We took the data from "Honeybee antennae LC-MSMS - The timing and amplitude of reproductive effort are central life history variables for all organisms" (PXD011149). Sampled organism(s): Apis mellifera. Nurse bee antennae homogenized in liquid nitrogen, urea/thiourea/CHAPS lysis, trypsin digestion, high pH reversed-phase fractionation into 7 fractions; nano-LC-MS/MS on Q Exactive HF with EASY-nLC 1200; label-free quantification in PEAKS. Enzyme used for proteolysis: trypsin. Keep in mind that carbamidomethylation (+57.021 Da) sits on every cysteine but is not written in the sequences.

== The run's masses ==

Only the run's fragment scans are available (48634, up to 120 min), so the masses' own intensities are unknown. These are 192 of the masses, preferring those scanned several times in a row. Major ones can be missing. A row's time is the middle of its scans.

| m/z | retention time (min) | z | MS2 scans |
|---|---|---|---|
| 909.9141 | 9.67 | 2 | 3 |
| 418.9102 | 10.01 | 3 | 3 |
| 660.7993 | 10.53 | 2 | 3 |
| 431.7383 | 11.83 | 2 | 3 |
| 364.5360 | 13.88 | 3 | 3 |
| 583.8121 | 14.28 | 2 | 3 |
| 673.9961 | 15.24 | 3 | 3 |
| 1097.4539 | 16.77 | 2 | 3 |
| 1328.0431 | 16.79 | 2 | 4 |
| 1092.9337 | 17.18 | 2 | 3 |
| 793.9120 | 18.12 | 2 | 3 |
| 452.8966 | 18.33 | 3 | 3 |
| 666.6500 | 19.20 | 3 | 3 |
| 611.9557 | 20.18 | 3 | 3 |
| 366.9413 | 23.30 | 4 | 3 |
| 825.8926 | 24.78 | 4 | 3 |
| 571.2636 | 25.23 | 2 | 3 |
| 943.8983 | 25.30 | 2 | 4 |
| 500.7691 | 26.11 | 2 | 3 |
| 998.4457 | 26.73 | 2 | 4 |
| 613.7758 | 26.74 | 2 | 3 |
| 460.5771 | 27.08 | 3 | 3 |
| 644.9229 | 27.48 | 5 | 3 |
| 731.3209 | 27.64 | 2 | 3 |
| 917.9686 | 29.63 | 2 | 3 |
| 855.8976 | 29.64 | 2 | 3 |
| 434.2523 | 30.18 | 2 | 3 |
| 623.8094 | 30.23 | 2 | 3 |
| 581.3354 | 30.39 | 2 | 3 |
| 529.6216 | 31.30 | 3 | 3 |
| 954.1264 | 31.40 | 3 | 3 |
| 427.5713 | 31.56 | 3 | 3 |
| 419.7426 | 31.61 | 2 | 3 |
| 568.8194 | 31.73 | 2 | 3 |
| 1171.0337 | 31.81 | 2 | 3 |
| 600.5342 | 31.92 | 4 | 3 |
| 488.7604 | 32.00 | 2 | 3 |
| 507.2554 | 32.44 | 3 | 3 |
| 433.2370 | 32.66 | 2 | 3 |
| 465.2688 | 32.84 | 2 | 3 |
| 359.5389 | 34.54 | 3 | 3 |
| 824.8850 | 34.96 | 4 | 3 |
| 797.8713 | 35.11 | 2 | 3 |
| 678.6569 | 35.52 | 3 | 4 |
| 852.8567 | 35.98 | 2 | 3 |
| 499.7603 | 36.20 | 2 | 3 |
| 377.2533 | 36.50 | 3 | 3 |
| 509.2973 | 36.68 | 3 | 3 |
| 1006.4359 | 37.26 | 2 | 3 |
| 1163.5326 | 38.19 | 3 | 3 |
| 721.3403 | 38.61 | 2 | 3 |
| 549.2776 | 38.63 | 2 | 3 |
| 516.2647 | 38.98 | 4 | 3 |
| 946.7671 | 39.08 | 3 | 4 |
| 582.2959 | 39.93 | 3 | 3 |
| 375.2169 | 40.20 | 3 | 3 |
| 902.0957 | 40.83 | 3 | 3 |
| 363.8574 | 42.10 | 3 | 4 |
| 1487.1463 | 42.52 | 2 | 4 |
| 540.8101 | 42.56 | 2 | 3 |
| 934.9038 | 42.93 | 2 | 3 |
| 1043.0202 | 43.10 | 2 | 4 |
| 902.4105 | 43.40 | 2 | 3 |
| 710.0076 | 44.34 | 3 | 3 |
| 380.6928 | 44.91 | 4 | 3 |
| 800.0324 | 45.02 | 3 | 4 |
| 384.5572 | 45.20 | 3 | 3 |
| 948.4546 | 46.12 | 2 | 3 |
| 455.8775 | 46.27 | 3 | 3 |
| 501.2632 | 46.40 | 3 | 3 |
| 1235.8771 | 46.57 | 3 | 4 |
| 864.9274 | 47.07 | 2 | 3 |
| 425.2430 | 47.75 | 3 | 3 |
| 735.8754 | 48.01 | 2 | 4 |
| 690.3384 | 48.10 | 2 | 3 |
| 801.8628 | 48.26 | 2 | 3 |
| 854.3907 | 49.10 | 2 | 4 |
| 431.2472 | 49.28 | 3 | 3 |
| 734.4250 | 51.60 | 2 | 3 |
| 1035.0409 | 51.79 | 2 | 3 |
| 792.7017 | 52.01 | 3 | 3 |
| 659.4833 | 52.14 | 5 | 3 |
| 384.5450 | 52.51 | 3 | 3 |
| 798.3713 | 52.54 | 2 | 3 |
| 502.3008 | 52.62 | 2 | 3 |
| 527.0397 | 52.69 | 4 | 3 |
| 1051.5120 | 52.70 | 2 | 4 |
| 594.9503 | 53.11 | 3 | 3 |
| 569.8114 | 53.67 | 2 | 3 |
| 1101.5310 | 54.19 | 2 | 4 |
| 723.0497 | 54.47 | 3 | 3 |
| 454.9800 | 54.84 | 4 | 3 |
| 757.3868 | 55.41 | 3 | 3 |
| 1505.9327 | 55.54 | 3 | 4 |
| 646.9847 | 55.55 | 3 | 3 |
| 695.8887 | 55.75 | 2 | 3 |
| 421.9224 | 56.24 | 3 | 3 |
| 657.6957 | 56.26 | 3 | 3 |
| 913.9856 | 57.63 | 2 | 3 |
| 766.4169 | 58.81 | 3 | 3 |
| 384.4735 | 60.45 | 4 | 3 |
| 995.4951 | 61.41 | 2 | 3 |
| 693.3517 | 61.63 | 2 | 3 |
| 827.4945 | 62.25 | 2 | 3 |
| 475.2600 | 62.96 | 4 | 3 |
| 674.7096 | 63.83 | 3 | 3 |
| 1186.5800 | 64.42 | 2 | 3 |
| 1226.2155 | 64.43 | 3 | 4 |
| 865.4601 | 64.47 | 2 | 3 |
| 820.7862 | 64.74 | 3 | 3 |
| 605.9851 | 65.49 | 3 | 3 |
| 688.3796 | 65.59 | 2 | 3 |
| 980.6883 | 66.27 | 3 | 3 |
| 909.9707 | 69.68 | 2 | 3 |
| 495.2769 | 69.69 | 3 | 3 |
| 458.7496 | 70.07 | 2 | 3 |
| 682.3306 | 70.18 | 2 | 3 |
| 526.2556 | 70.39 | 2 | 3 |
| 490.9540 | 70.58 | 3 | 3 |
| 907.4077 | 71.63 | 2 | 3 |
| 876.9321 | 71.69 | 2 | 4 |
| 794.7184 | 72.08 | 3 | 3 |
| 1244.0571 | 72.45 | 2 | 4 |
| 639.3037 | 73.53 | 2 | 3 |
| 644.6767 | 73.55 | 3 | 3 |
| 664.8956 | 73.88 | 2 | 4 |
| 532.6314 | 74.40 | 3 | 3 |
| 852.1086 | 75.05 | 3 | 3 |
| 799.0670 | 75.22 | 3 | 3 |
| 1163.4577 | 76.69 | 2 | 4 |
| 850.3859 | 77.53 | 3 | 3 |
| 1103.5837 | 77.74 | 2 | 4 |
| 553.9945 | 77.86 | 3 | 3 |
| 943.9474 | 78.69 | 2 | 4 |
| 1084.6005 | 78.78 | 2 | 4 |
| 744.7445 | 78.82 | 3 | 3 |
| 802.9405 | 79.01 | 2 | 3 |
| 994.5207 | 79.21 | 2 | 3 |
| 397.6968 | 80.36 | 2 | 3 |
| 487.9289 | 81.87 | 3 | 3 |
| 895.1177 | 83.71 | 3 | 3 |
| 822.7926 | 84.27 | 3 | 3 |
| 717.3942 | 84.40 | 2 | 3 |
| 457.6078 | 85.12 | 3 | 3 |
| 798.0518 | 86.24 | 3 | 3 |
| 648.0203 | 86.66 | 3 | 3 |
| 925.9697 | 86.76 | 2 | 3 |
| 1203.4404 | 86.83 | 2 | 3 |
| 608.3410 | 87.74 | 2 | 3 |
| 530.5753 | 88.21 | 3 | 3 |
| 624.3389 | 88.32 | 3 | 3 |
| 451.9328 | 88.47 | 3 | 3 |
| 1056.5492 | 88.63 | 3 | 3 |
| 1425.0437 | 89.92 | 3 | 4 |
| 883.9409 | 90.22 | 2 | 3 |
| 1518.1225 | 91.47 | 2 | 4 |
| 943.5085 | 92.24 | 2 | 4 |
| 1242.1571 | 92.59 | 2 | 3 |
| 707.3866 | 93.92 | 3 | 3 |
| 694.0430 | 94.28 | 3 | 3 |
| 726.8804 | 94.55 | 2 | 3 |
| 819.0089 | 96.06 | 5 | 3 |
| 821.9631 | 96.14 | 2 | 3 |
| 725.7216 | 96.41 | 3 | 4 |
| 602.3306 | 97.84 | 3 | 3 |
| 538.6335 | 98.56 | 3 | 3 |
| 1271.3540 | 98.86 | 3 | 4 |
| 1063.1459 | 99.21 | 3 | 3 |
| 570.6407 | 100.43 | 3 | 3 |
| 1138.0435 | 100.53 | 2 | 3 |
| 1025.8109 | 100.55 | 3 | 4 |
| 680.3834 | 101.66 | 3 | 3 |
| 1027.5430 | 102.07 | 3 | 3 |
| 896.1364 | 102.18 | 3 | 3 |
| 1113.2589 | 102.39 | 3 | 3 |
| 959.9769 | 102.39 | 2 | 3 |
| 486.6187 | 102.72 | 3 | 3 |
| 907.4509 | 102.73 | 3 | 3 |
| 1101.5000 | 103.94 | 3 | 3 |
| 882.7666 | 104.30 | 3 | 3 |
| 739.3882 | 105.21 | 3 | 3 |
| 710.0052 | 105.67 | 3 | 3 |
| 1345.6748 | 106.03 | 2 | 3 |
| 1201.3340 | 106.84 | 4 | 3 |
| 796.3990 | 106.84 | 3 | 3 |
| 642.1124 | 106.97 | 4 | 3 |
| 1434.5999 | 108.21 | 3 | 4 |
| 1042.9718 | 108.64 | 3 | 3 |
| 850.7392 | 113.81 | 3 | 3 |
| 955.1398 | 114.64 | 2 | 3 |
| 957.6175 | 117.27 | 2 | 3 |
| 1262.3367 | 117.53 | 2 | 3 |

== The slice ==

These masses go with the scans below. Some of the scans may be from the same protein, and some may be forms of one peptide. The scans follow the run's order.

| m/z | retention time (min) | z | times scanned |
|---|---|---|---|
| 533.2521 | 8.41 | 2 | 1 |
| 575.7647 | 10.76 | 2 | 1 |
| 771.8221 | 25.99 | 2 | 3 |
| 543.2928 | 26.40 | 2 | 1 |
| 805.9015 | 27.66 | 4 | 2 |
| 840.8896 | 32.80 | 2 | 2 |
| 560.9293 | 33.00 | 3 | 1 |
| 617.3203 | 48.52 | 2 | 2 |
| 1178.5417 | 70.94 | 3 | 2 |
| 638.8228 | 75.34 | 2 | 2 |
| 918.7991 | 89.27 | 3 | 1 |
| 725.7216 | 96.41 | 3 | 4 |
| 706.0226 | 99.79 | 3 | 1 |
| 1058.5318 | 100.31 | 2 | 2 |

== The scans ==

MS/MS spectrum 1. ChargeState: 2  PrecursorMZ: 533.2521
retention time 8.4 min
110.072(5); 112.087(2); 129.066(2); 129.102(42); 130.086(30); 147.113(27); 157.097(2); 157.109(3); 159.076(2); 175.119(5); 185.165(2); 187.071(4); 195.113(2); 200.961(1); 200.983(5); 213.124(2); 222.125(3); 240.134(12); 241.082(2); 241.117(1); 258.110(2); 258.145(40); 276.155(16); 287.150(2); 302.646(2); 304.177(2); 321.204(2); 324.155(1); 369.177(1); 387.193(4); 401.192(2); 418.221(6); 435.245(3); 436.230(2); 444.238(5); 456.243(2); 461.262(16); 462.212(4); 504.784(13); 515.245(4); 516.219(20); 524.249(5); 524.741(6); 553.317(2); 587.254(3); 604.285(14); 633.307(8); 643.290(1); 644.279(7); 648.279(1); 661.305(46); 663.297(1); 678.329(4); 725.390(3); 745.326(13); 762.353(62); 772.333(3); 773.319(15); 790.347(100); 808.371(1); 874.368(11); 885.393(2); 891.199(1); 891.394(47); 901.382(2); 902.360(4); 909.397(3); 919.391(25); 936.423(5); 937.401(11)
What it could be: {"RFNDAGEEK": "high, 99%"}
From: ATP synthase subunit alpha (409114, A0A7M7R5I4)
Explained peaks:
  790.35 b7
  762.35 a7
  891.39 a8
  661.31 b6
  129.10 y1-18
  258.15 y2-18
  130.09 y1-17
  147.11 y1
  919.39 b8
  516.22 b4-17
  276.16 y2
  773.32 b7-17
  604.29 b5
  633.31 a6
  644.28 b6-17
  418.22 b3
  524.74 parent-17^2
  524.25 parent-18^2
  902.36 b8-17
  187.07 DA internal
  587.25 b5-17
  909.40 y8
  772.33 b7-18
  287.15 b2-17
  401.19 b3-17
  112.09 immonium R-17
  129.07 AG internal
  302.65 b5^2
  159.08 DA-28 internal
  258.11 AGE internal
  304.18 b2
  901.38 b8-18
  643.29 b6-18
  648.28 y6

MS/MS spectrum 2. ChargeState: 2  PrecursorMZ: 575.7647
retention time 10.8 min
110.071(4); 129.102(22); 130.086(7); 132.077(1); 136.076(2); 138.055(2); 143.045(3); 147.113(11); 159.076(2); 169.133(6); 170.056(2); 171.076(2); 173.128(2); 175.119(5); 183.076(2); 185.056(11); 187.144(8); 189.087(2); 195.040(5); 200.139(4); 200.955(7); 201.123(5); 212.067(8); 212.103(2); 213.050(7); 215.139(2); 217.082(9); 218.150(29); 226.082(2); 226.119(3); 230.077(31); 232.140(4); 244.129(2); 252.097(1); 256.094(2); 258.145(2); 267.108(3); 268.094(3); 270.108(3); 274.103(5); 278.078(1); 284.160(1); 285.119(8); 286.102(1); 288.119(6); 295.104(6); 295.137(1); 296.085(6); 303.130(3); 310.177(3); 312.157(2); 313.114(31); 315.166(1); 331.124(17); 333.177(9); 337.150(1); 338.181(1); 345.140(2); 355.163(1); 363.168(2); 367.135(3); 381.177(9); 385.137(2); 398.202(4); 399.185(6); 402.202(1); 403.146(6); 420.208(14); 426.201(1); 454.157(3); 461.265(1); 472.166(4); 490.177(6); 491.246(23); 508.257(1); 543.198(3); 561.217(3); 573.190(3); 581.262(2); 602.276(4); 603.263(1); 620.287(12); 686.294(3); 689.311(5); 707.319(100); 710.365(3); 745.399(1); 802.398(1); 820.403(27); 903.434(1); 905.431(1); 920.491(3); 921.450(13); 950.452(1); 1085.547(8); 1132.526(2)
What it could be: {"DNTISEASDAK": "high, 99%"}
From: ATP synthase subunit alpha (409114, A0A7M7R5I4)
Explained peaks:
  707.32 y7
  230.08 b2
  313.11 b3-18
  218.15 y2
  820.40 y8
  491.25 y5
  129.10 y1-18
  331.12 b3
  420.21 y4
  921.45 y9
  620.29 y6
  147.11 y1
  333.18 y3
  217.08 SE internal
  212.07 b2-18
  187.14 TI-28 internal
  130.09 y1-17
  213.05 b2-17
  288.12 SEA internal
  403.15 EASD internal
  274.10 ASD internal
  689.31 y7-18
  201.12 y2-17
  200.14 y2-18
  602.28 y6-18
  303.13 a3
  270.11 SEA-18 internal
  189.09 SE-28 internal
  215.14 TI internal
  345.14 ASDA internal
  256.09 ASD-18 internal
  159.08 AS internal
  426.20 b4-18
  402.20 y4-18
  603.26 y6-17
  315.17 y3-18
  802.40 y8-18
  903.43 y9-18

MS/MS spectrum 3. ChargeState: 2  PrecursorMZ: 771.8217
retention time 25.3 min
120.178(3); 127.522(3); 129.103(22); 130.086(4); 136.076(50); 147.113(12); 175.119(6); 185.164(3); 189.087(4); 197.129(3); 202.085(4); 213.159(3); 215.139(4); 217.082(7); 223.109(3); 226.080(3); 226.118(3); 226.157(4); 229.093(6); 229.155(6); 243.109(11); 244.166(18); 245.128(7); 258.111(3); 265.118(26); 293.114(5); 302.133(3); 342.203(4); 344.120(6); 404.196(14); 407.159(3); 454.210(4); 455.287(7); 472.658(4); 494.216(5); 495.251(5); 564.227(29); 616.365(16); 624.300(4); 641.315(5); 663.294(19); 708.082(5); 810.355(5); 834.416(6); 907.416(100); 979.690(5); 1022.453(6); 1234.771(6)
What it could be: {"YENNDPFVCCPK": "high, 99%"}
From: CLIP domain-containing serine protease (550671, A0A7M7GM85)
Explained peaks:
  907.42 y7
  136.08 immonium Y
  564.23 y4
  265.12 a2
  129.10 y1-18
  663.29 y5
  244.17 y2
  404.20 y3
  147.11 y1
  245.13 PF internal
  344.12 NND internal
  1022.45 y8
  229.09 NN internal
  293.11 b2
  810.36 y6
  226.16 y2-18
  454.21 y7^2
  130.09 y1-17
  407.16 b3

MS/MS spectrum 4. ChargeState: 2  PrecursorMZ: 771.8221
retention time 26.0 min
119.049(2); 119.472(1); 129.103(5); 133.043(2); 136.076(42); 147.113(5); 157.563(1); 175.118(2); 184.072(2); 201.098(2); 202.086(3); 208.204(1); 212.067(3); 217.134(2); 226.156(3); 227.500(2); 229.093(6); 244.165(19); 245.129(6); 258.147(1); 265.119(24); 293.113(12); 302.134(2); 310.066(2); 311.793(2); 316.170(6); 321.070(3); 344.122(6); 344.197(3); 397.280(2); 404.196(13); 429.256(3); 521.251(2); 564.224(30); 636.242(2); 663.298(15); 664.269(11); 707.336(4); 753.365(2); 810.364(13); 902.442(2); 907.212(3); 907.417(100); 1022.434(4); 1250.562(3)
Same precursor as scan 3. Recurring here: scan 3's y1, y2, y3, y4, y5, y6, y7 and y8.
What it could be: {"YENNDPFVCCPK": "high, 99%"}
From: CLIP domain-containing serine protease (550671, A0A7M7GM85)
Explained peaks:
  907.42 y7
  136.08 immonium Y
  564.22 y4
  265.12 a2
  244.17 y2
  663.30 y5
  404.20 y3
  810.36 y6
  293.11 b2
  229.09 NN internal
  344.12 NND internal
  245.13 PF internal
  147.11 y1
  129.10 y1-18
  1022.43 y8
  321.07 CC internal
  344.20 PFV internal
  226.16 y2-18
  217.13 PF-28 internal
  133.04 immonium C(cam)
  201.10 NN-28 internal

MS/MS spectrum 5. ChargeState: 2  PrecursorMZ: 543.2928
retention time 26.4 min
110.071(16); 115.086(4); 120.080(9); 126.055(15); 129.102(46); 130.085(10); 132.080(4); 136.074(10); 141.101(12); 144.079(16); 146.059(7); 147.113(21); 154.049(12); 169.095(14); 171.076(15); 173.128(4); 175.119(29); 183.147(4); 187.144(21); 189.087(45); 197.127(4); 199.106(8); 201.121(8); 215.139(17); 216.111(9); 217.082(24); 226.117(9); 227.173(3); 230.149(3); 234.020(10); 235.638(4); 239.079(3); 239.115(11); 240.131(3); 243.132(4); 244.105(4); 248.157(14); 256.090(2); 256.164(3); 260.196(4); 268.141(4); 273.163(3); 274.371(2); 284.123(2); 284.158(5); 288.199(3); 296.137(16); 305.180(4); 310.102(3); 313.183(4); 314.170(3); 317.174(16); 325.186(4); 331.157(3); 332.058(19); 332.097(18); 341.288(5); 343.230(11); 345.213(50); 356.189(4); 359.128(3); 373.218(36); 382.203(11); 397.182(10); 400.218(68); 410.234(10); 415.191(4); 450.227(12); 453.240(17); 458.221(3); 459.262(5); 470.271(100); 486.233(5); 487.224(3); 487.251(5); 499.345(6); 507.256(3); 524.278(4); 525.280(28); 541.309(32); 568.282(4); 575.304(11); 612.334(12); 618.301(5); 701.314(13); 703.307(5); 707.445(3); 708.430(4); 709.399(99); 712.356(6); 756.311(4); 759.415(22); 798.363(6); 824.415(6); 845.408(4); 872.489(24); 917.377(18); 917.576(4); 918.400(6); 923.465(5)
What it could be: no confident match
Part of the spectrum fits: SEGWDKVDPAAPPTR [z=3] - y1 175.12, b2 217.08, y3 373.22, y4 470.27, y5 541.31, b6 703.31, y7 709.40

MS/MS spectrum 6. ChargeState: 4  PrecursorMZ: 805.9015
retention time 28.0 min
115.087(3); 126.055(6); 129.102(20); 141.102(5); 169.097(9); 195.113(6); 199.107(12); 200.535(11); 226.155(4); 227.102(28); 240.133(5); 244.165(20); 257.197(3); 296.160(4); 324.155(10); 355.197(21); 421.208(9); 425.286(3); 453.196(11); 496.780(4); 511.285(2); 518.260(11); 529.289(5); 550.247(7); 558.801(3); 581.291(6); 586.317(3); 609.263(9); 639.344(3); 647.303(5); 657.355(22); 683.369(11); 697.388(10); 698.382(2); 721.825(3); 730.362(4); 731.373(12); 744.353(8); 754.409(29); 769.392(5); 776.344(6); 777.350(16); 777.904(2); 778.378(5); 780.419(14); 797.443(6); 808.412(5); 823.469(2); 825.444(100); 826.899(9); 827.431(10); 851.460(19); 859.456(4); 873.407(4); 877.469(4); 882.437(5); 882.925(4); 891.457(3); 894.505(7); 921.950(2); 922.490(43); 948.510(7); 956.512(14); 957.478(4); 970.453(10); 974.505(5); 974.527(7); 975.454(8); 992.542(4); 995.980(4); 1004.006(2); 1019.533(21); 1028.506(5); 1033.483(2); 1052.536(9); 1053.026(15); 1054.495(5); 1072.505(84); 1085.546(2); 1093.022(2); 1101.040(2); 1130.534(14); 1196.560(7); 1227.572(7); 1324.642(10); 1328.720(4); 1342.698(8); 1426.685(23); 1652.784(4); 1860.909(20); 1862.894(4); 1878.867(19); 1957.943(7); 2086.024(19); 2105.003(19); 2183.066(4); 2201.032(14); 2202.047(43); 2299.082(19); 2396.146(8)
What it could be: unidentified

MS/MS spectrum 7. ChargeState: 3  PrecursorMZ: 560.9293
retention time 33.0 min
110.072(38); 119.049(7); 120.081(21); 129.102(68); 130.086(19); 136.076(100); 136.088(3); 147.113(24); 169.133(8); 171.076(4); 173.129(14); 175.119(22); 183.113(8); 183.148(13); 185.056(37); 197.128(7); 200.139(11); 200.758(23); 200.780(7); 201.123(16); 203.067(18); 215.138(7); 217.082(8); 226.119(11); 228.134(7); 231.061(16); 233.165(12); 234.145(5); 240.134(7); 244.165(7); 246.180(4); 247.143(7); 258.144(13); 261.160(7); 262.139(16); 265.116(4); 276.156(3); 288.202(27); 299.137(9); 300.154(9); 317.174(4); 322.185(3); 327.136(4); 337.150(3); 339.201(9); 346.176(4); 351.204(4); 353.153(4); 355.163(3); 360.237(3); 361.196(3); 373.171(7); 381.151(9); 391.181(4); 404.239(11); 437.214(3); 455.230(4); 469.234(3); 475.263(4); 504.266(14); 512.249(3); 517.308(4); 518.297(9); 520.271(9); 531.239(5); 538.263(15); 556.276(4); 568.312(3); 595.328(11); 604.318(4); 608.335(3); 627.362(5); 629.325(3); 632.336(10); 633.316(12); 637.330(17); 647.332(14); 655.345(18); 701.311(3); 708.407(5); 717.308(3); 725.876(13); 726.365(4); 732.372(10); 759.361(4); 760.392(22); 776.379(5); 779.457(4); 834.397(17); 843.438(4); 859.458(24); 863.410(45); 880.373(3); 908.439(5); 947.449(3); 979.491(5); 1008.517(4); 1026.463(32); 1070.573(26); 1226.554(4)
What it could be: {"DDDGAHPIQVEIEDK": "high, 99%"}
From: CLIP domain-containing serine protease (550671, A0A7M7GM85)
Explained peaks:
  129.10 y1-18
  110.07 immonium H
  1070.57 y9
  147.11 y1
  130.09 y1-17
  203.07 a2
  262.14 y2
  231.06 b2
  504.27 y4
  732.37 y6
  373.17 y3-18
  391.18 y3
  604.32 y10^2
  701.31 b13-18^2

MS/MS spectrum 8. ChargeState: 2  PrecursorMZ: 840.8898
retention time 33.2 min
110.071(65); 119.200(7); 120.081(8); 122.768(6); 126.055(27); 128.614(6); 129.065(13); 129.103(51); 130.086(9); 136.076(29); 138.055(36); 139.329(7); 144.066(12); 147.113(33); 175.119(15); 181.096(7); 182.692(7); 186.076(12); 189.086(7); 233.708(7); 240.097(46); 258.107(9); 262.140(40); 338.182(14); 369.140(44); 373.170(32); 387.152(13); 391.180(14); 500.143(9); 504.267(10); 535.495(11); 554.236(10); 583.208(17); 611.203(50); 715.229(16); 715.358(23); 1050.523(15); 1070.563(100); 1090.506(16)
Same neutral mass as scan 7, at another charge and at about the same time. The peaks in common include that scan's y1, y2, y3, y4 and y9.
What it could be: {"DDDGAHPIQVEIEDK": "fairly high, 90%"}
From: CLIP domain-containing serine protease (550671, A0A7M7GM85)
Explained peaks:
  1070.56 y9
  110.07 immonium H
  129.10 y1-18
  611.20 b6
  262.14 y2
  147.11 y1
  373.17 y3-18
  715.36 y6-17
  583.21 a6
  391.18 y3
  129.07 GA internal
  504.27 y4
  130.09 y1-17

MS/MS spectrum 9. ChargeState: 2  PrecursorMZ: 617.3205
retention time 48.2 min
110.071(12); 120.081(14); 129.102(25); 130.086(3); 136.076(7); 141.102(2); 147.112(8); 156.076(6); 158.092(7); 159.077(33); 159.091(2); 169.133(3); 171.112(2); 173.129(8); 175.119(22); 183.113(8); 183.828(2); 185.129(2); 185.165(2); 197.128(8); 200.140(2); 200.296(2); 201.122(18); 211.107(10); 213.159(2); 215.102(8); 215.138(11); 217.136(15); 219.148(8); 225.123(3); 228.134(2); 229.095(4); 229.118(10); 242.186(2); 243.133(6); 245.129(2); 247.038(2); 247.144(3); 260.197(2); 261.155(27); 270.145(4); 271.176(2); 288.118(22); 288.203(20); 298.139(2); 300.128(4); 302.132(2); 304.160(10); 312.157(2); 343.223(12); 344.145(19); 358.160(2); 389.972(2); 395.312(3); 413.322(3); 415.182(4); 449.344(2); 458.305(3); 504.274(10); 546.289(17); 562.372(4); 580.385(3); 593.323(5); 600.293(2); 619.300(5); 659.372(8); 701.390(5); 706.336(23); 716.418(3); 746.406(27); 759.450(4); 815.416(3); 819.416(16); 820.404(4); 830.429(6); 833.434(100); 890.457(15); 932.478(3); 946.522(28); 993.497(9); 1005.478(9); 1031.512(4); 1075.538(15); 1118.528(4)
What it could be: {"SAEISSILEER": "high, 99%"}
From: ATP synthase subunit alpha (409114, A0A7M7R5I4)
Explained peaks:
  833.43 y7
  159.08 b2
  946.52 y8
  746.41 y6
  175.12 y1
  288.12 b3
  546.29 y4
  304.16 y2
  659.37 y5
  158.09 y1-17
  815.42 y7-18

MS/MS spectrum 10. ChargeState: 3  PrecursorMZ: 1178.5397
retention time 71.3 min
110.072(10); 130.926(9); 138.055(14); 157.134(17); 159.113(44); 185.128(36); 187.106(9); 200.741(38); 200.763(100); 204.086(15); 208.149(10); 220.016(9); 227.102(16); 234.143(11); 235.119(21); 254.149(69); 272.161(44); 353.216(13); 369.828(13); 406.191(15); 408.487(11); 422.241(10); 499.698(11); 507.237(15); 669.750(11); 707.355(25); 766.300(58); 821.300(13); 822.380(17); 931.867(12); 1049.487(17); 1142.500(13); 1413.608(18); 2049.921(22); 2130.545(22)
What it could be: {"LASVNPEFNYDPHPQYTYAYNVQDSLTGDSK": "fairly high, 90%"}
From: Cuticular protein 4 precursor (727204, A0A7M6USX2)
Explained peaks:
  254.15 b3-18
  766.30 PEFNYD internal
  272.16 b3
  185.13 b2
  707.36 y7
  2049.92 y18
  157.13 a2
  822.38 y8
  406.19 y4
  507.24 y5
  353.22 b4-18
  234.14 y2
  110.07 immonium H

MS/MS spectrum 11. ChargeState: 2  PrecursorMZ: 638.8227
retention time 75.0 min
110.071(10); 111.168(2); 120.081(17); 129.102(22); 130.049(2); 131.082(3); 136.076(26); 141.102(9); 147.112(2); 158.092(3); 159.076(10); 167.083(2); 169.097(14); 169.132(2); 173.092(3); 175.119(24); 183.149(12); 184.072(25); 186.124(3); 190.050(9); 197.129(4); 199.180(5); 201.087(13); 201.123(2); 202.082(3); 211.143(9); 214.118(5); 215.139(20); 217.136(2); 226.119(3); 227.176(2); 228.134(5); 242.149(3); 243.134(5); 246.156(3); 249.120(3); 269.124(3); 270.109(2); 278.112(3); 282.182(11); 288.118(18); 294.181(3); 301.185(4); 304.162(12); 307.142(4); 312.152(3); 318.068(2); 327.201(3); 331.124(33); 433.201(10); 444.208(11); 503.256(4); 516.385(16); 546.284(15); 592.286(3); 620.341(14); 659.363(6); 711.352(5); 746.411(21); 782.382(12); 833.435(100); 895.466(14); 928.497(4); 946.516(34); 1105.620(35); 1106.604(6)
Against scan 9, this peptide measures about 43.00 Da heavier. Shared peaks include that scan's y1, y2, y4, y5, y6, y7 and y8. Shifted by that mass: that scan's b2 to 202.08, b3 to 331.12.
What it could be: {"(carb)-SAEISSILEER": "fairly high, 90%"}
From: ATP synthase subunit alpha (409114, A0A7M7R5I4)
Explained peaks:
  833.44 y7
  946.52 y8
  331.12 b3
  184.07 b2-18
  175.12 y1
  746.41 y6
  215.14 EI-28 internal
  546.28 y4
  201.09 AE internal
  304.16 y2
  444.21 b4
  433.20 y3
  659.36 y5
  199.18 IL-28 internal
  243.13 EI internal
  928.50 y8-18
  202.08 b2
  173.09 AE-28 internal
  158.09 y1-17
  227.18 IL internal
  201.12 IS internal

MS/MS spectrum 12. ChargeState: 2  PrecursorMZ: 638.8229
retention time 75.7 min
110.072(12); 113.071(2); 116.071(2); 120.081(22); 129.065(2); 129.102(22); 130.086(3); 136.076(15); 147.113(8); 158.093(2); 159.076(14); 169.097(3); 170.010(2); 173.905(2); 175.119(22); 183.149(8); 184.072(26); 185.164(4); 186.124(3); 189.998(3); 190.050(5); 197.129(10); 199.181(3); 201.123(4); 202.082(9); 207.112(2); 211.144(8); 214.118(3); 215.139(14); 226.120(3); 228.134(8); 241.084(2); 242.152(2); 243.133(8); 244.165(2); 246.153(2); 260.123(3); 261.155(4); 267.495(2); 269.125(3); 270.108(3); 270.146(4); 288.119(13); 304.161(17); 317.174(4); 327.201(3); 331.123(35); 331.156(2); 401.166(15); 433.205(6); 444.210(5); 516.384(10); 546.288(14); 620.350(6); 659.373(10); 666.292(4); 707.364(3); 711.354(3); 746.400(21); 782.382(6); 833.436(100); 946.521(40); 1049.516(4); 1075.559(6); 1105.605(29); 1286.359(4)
The same precursor as scan 11. Shared peaks include that scan's y1, y2, y3, y4, y5, y6, y7 and y8.
What it could be: {"(carb)-SAEISSILEER": "fairly high, 90%"}
From: ATP synthase subunit alpha (409114, A0A7M7R5I4)
Explained peaks:
  833.44 y7
  946.52 y8
  331.12 b3
  184.07 b2-18
  175.12 y1
  746.40 y6
  304.16 y2
  546.29 y4
  215.14 EI-28 internal
  659.37 y5
  202.08 b2
  243.13 EI internal
  1075.56 y9
  433.21 y3
  444.21 b4
  201.12 IS internal
  158.09 y1-17

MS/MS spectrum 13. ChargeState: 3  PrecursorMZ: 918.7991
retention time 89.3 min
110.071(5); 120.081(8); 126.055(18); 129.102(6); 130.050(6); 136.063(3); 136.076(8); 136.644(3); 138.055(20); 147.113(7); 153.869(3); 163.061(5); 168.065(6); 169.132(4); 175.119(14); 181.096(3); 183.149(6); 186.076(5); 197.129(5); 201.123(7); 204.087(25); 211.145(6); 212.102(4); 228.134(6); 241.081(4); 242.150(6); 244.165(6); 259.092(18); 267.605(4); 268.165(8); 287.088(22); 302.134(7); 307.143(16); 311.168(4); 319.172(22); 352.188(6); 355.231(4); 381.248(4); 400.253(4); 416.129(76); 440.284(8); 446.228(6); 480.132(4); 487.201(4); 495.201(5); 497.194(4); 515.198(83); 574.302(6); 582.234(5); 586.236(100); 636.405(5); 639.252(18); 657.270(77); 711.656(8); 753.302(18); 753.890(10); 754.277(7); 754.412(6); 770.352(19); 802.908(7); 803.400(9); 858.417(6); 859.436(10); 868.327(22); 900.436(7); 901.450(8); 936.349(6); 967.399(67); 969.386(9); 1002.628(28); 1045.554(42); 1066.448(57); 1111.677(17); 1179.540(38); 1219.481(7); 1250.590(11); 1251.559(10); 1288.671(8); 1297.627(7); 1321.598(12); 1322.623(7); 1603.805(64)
What it could be: unknown

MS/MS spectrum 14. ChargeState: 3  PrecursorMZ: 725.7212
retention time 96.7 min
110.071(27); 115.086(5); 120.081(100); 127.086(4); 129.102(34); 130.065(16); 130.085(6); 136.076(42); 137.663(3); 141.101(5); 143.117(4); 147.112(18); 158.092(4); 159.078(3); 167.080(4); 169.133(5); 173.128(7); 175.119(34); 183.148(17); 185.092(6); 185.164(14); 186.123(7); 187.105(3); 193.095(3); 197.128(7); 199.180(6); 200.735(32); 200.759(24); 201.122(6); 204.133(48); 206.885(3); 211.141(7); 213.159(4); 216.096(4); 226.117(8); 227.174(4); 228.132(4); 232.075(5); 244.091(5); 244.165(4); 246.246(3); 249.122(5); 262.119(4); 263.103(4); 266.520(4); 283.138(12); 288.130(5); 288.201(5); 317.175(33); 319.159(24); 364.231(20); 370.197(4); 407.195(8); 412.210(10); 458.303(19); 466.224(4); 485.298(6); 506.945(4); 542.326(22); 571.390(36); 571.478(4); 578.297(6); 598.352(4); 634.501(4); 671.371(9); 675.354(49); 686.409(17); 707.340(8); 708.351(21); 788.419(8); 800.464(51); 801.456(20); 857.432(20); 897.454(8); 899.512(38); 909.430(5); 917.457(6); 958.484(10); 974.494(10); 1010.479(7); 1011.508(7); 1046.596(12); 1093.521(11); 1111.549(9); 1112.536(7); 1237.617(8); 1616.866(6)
What it could be: {"LIHPDYSTTTFVNDIAVLR": "high, 99%"}
From: CLIP domain-containing serine protease (550671, A0A7M7GM85)
Explained peaks:
  120.08 immonium F
  800.46 y7
  136.08 immonium Y
  899.51 y8
  571.39 y5
  175.12 y1
  110.07 immonium H
  364.23 b3
  458.30 y4
  686.41 y6
  1046.60 y9
  1111.55 b10-18
  897.45 y16-18^2
  1010.48 b9-18
  199.18 a2
  288.20 y2
  909.43 b8-18
  370.20 b6^2
  158.09 y1-17
  227.17 b2

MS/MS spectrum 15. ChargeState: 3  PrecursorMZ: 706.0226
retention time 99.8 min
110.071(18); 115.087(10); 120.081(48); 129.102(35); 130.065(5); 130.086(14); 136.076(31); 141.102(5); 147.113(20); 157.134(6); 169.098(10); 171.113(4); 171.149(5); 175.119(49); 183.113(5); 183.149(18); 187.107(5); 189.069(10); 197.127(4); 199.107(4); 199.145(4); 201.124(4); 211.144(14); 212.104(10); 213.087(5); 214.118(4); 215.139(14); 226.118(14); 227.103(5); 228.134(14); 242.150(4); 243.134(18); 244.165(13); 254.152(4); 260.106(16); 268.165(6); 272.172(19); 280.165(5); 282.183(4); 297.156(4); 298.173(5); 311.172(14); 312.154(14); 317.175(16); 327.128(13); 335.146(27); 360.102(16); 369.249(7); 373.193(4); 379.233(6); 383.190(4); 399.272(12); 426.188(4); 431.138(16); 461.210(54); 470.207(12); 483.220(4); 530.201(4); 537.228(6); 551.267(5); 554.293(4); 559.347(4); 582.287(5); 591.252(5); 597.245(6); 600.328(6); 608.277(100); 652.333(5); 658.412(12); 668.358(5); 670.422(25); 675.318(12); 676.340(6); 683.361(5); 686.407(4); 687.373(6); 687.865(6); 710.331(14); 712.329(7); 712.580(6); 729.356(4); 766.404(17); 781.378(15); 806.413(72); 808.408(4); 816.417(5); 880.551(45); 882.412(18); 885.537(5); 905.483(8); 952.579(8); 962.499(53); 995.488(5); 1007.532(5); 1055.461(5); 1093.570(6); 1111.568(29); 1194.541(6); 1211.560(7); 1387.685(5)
What it could be: {"GMALNLEPDNVGVVVFGNDR": "high, 99%"}
From: ATP synthase subunit alpha (409114, A0A7M7R5I4)
Explained peaks:
  608.28 y5
  806.41 y7
  461.21 y4
  962.50 y9
  175.12 y1
  120.08 immonium F
  260.11 b3
  327.13 PDN internal
  470.21 b5-17
  189.07 b2
  905.48 y8
  1211.56 b12
  712.33 b7-17
  1194.54 b12-17
  1387.69 y13
  582.29 PDNVGV internal
  591.25 y5-17
  373.19 b4
  808.41 b8-18
  483.22 PDNVG internal
  729.36 b7

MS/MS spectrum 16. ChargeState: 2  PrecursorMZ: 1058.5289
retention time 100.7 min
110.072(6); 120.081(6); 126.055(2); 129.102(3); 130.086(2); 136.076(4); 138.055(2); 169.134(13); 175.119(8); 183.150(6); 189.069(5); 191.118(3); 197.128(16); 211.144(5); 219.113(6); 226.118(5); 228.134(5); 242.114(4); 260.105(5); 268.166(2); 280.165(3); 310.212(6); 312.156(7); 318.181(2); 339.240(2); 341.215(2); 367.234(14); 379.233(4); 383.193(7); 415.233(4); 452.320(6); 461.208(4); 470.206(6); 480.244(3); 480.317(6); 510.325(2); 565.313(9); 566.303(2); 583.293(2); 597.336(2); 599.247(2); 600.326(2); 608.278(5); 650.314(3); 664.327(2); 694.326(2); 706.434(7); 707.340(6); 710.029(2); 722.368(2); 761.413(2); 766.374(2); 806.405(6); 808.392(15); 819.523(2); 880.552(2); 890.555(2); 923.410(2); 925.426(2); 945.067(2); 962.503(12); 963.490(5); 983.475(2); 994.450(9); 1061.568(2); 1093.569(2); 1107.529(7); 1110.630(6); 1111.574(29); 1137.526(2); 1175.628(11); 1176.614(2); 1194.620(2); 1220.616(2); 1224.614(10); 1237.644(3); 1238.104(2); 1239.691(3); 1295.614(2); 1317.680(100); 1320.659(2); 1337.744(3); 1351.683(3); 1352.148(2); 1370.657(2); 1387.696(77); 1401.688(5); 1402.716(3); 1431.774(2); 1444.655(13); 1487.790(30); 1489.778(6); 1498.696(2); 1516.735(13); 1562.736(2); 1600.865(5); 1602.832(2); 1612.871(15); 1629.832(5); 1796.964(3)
Same neutral mass as scan 15, in a different charge state. Shared peaks include that scan's b2, b3, y1, y4, y5, y7, y9 and y13.
What it could be: {"GMALNLEPDNVGVVVFGNDR": "high, 99%"}
From: ATP synthase subunit alpha (409114, A0A7M7R5I4)
Explained peaks:
  1387.70 y13
  808.39 b8-18
  1516.74 y14
  962.50 y9
  1175.63 y11
  175.12 y1
  120.08 immonium F
  707.34 y6
  470.21 b5-17
  806.41 y7
  260.11 b3
  1629.83 y15
  608.28 y5
  189.07 b2
  461.21 y4
  1137.53 b11-17
  600.33 b6
  1370.66 y13-17
  583.29 b6-17
  1061.57 y10
  341.22 LNL internal
Likely co-fragmented peptide: FAVPVIGLPILADQDYQVR [z=2] - b2 219.11, b3 318.18, b4 415.23, y8 994.45, y11 1317.68, y13 1487.79, y14 1600.87

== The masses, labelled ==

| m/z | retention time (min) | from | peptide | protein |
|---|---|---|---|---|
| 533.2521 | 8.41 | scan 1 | RFNDAGEEK | ATP synthase subunit alpha (A0A7M7R5I4) |
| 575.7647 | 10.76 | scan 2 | DNTISEASDAK | ATP synthase subunit alpha (A0A7M7R5I4) |
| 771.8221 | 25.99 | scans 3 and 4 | YENNDPFVCCPK | CLIP domain-containing serine protease (A0A7M7GM85) |
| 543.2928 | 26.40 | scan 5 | unknown | - |
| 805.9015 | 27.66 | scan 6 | unknown | - |
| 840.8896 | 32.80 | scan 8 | DDDGAHPIQVEIEDK | CLIP domain-containing serine protease (A0A7M7GM85) |
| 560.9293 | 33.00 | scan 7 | DDDGAHPIQVEIEDK | CLIP domain-containing serine protease (A0A7M7GM85) |
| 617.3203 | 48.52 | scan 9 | SAEISSILEER | ATP synthase subunit alpha (A0A7M7R5I4) |
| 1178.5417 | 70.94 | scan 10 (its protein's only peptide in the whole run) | LASVNPEFNYDPHPQYTYAYNVQDSLTGDSK | Cuticular protein 4 precursor (A0A7M6USX2) (rests on one peptide) |
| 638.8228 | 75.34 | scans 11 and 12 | (carb)-SAEISSILEER | ATP synthase subunit alpha (A0A7M7R5I4) |
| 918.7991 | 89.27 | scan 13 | unknown | - |
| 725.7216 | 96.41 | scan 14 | LIHPDYSTTTFVNDIAVLR | CLIP domain-containing serine protease (A0A7M7GM85) |
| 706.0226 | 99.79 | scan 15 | GMALNLEPDNVGVVVFGNDR | ATP synthase subunit alpha (A0A7M7R5I4) |
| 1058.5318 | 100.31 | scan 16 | GMALNLEPDNVGVVVFGNDR | ATP synthase subunit alpha (A0A7M7R5I4) |

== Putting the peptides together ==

- Scans 1, 2, 9, 11, 12, 15 and 16: 4 peptides of ATP synthase subunit alpha (409114, A0A7M7R5I4). These scans cover residues 42-52, 98-117, 225-233 and 523-533 of its 547 residues.
- Scans 3, 4, 7, 8 and 14: 3 peptides of CLIP domain-containing serine protease (550671, A0A7M7GM85). These scans cover residues 66-77 and 176-209 of its 353 residues.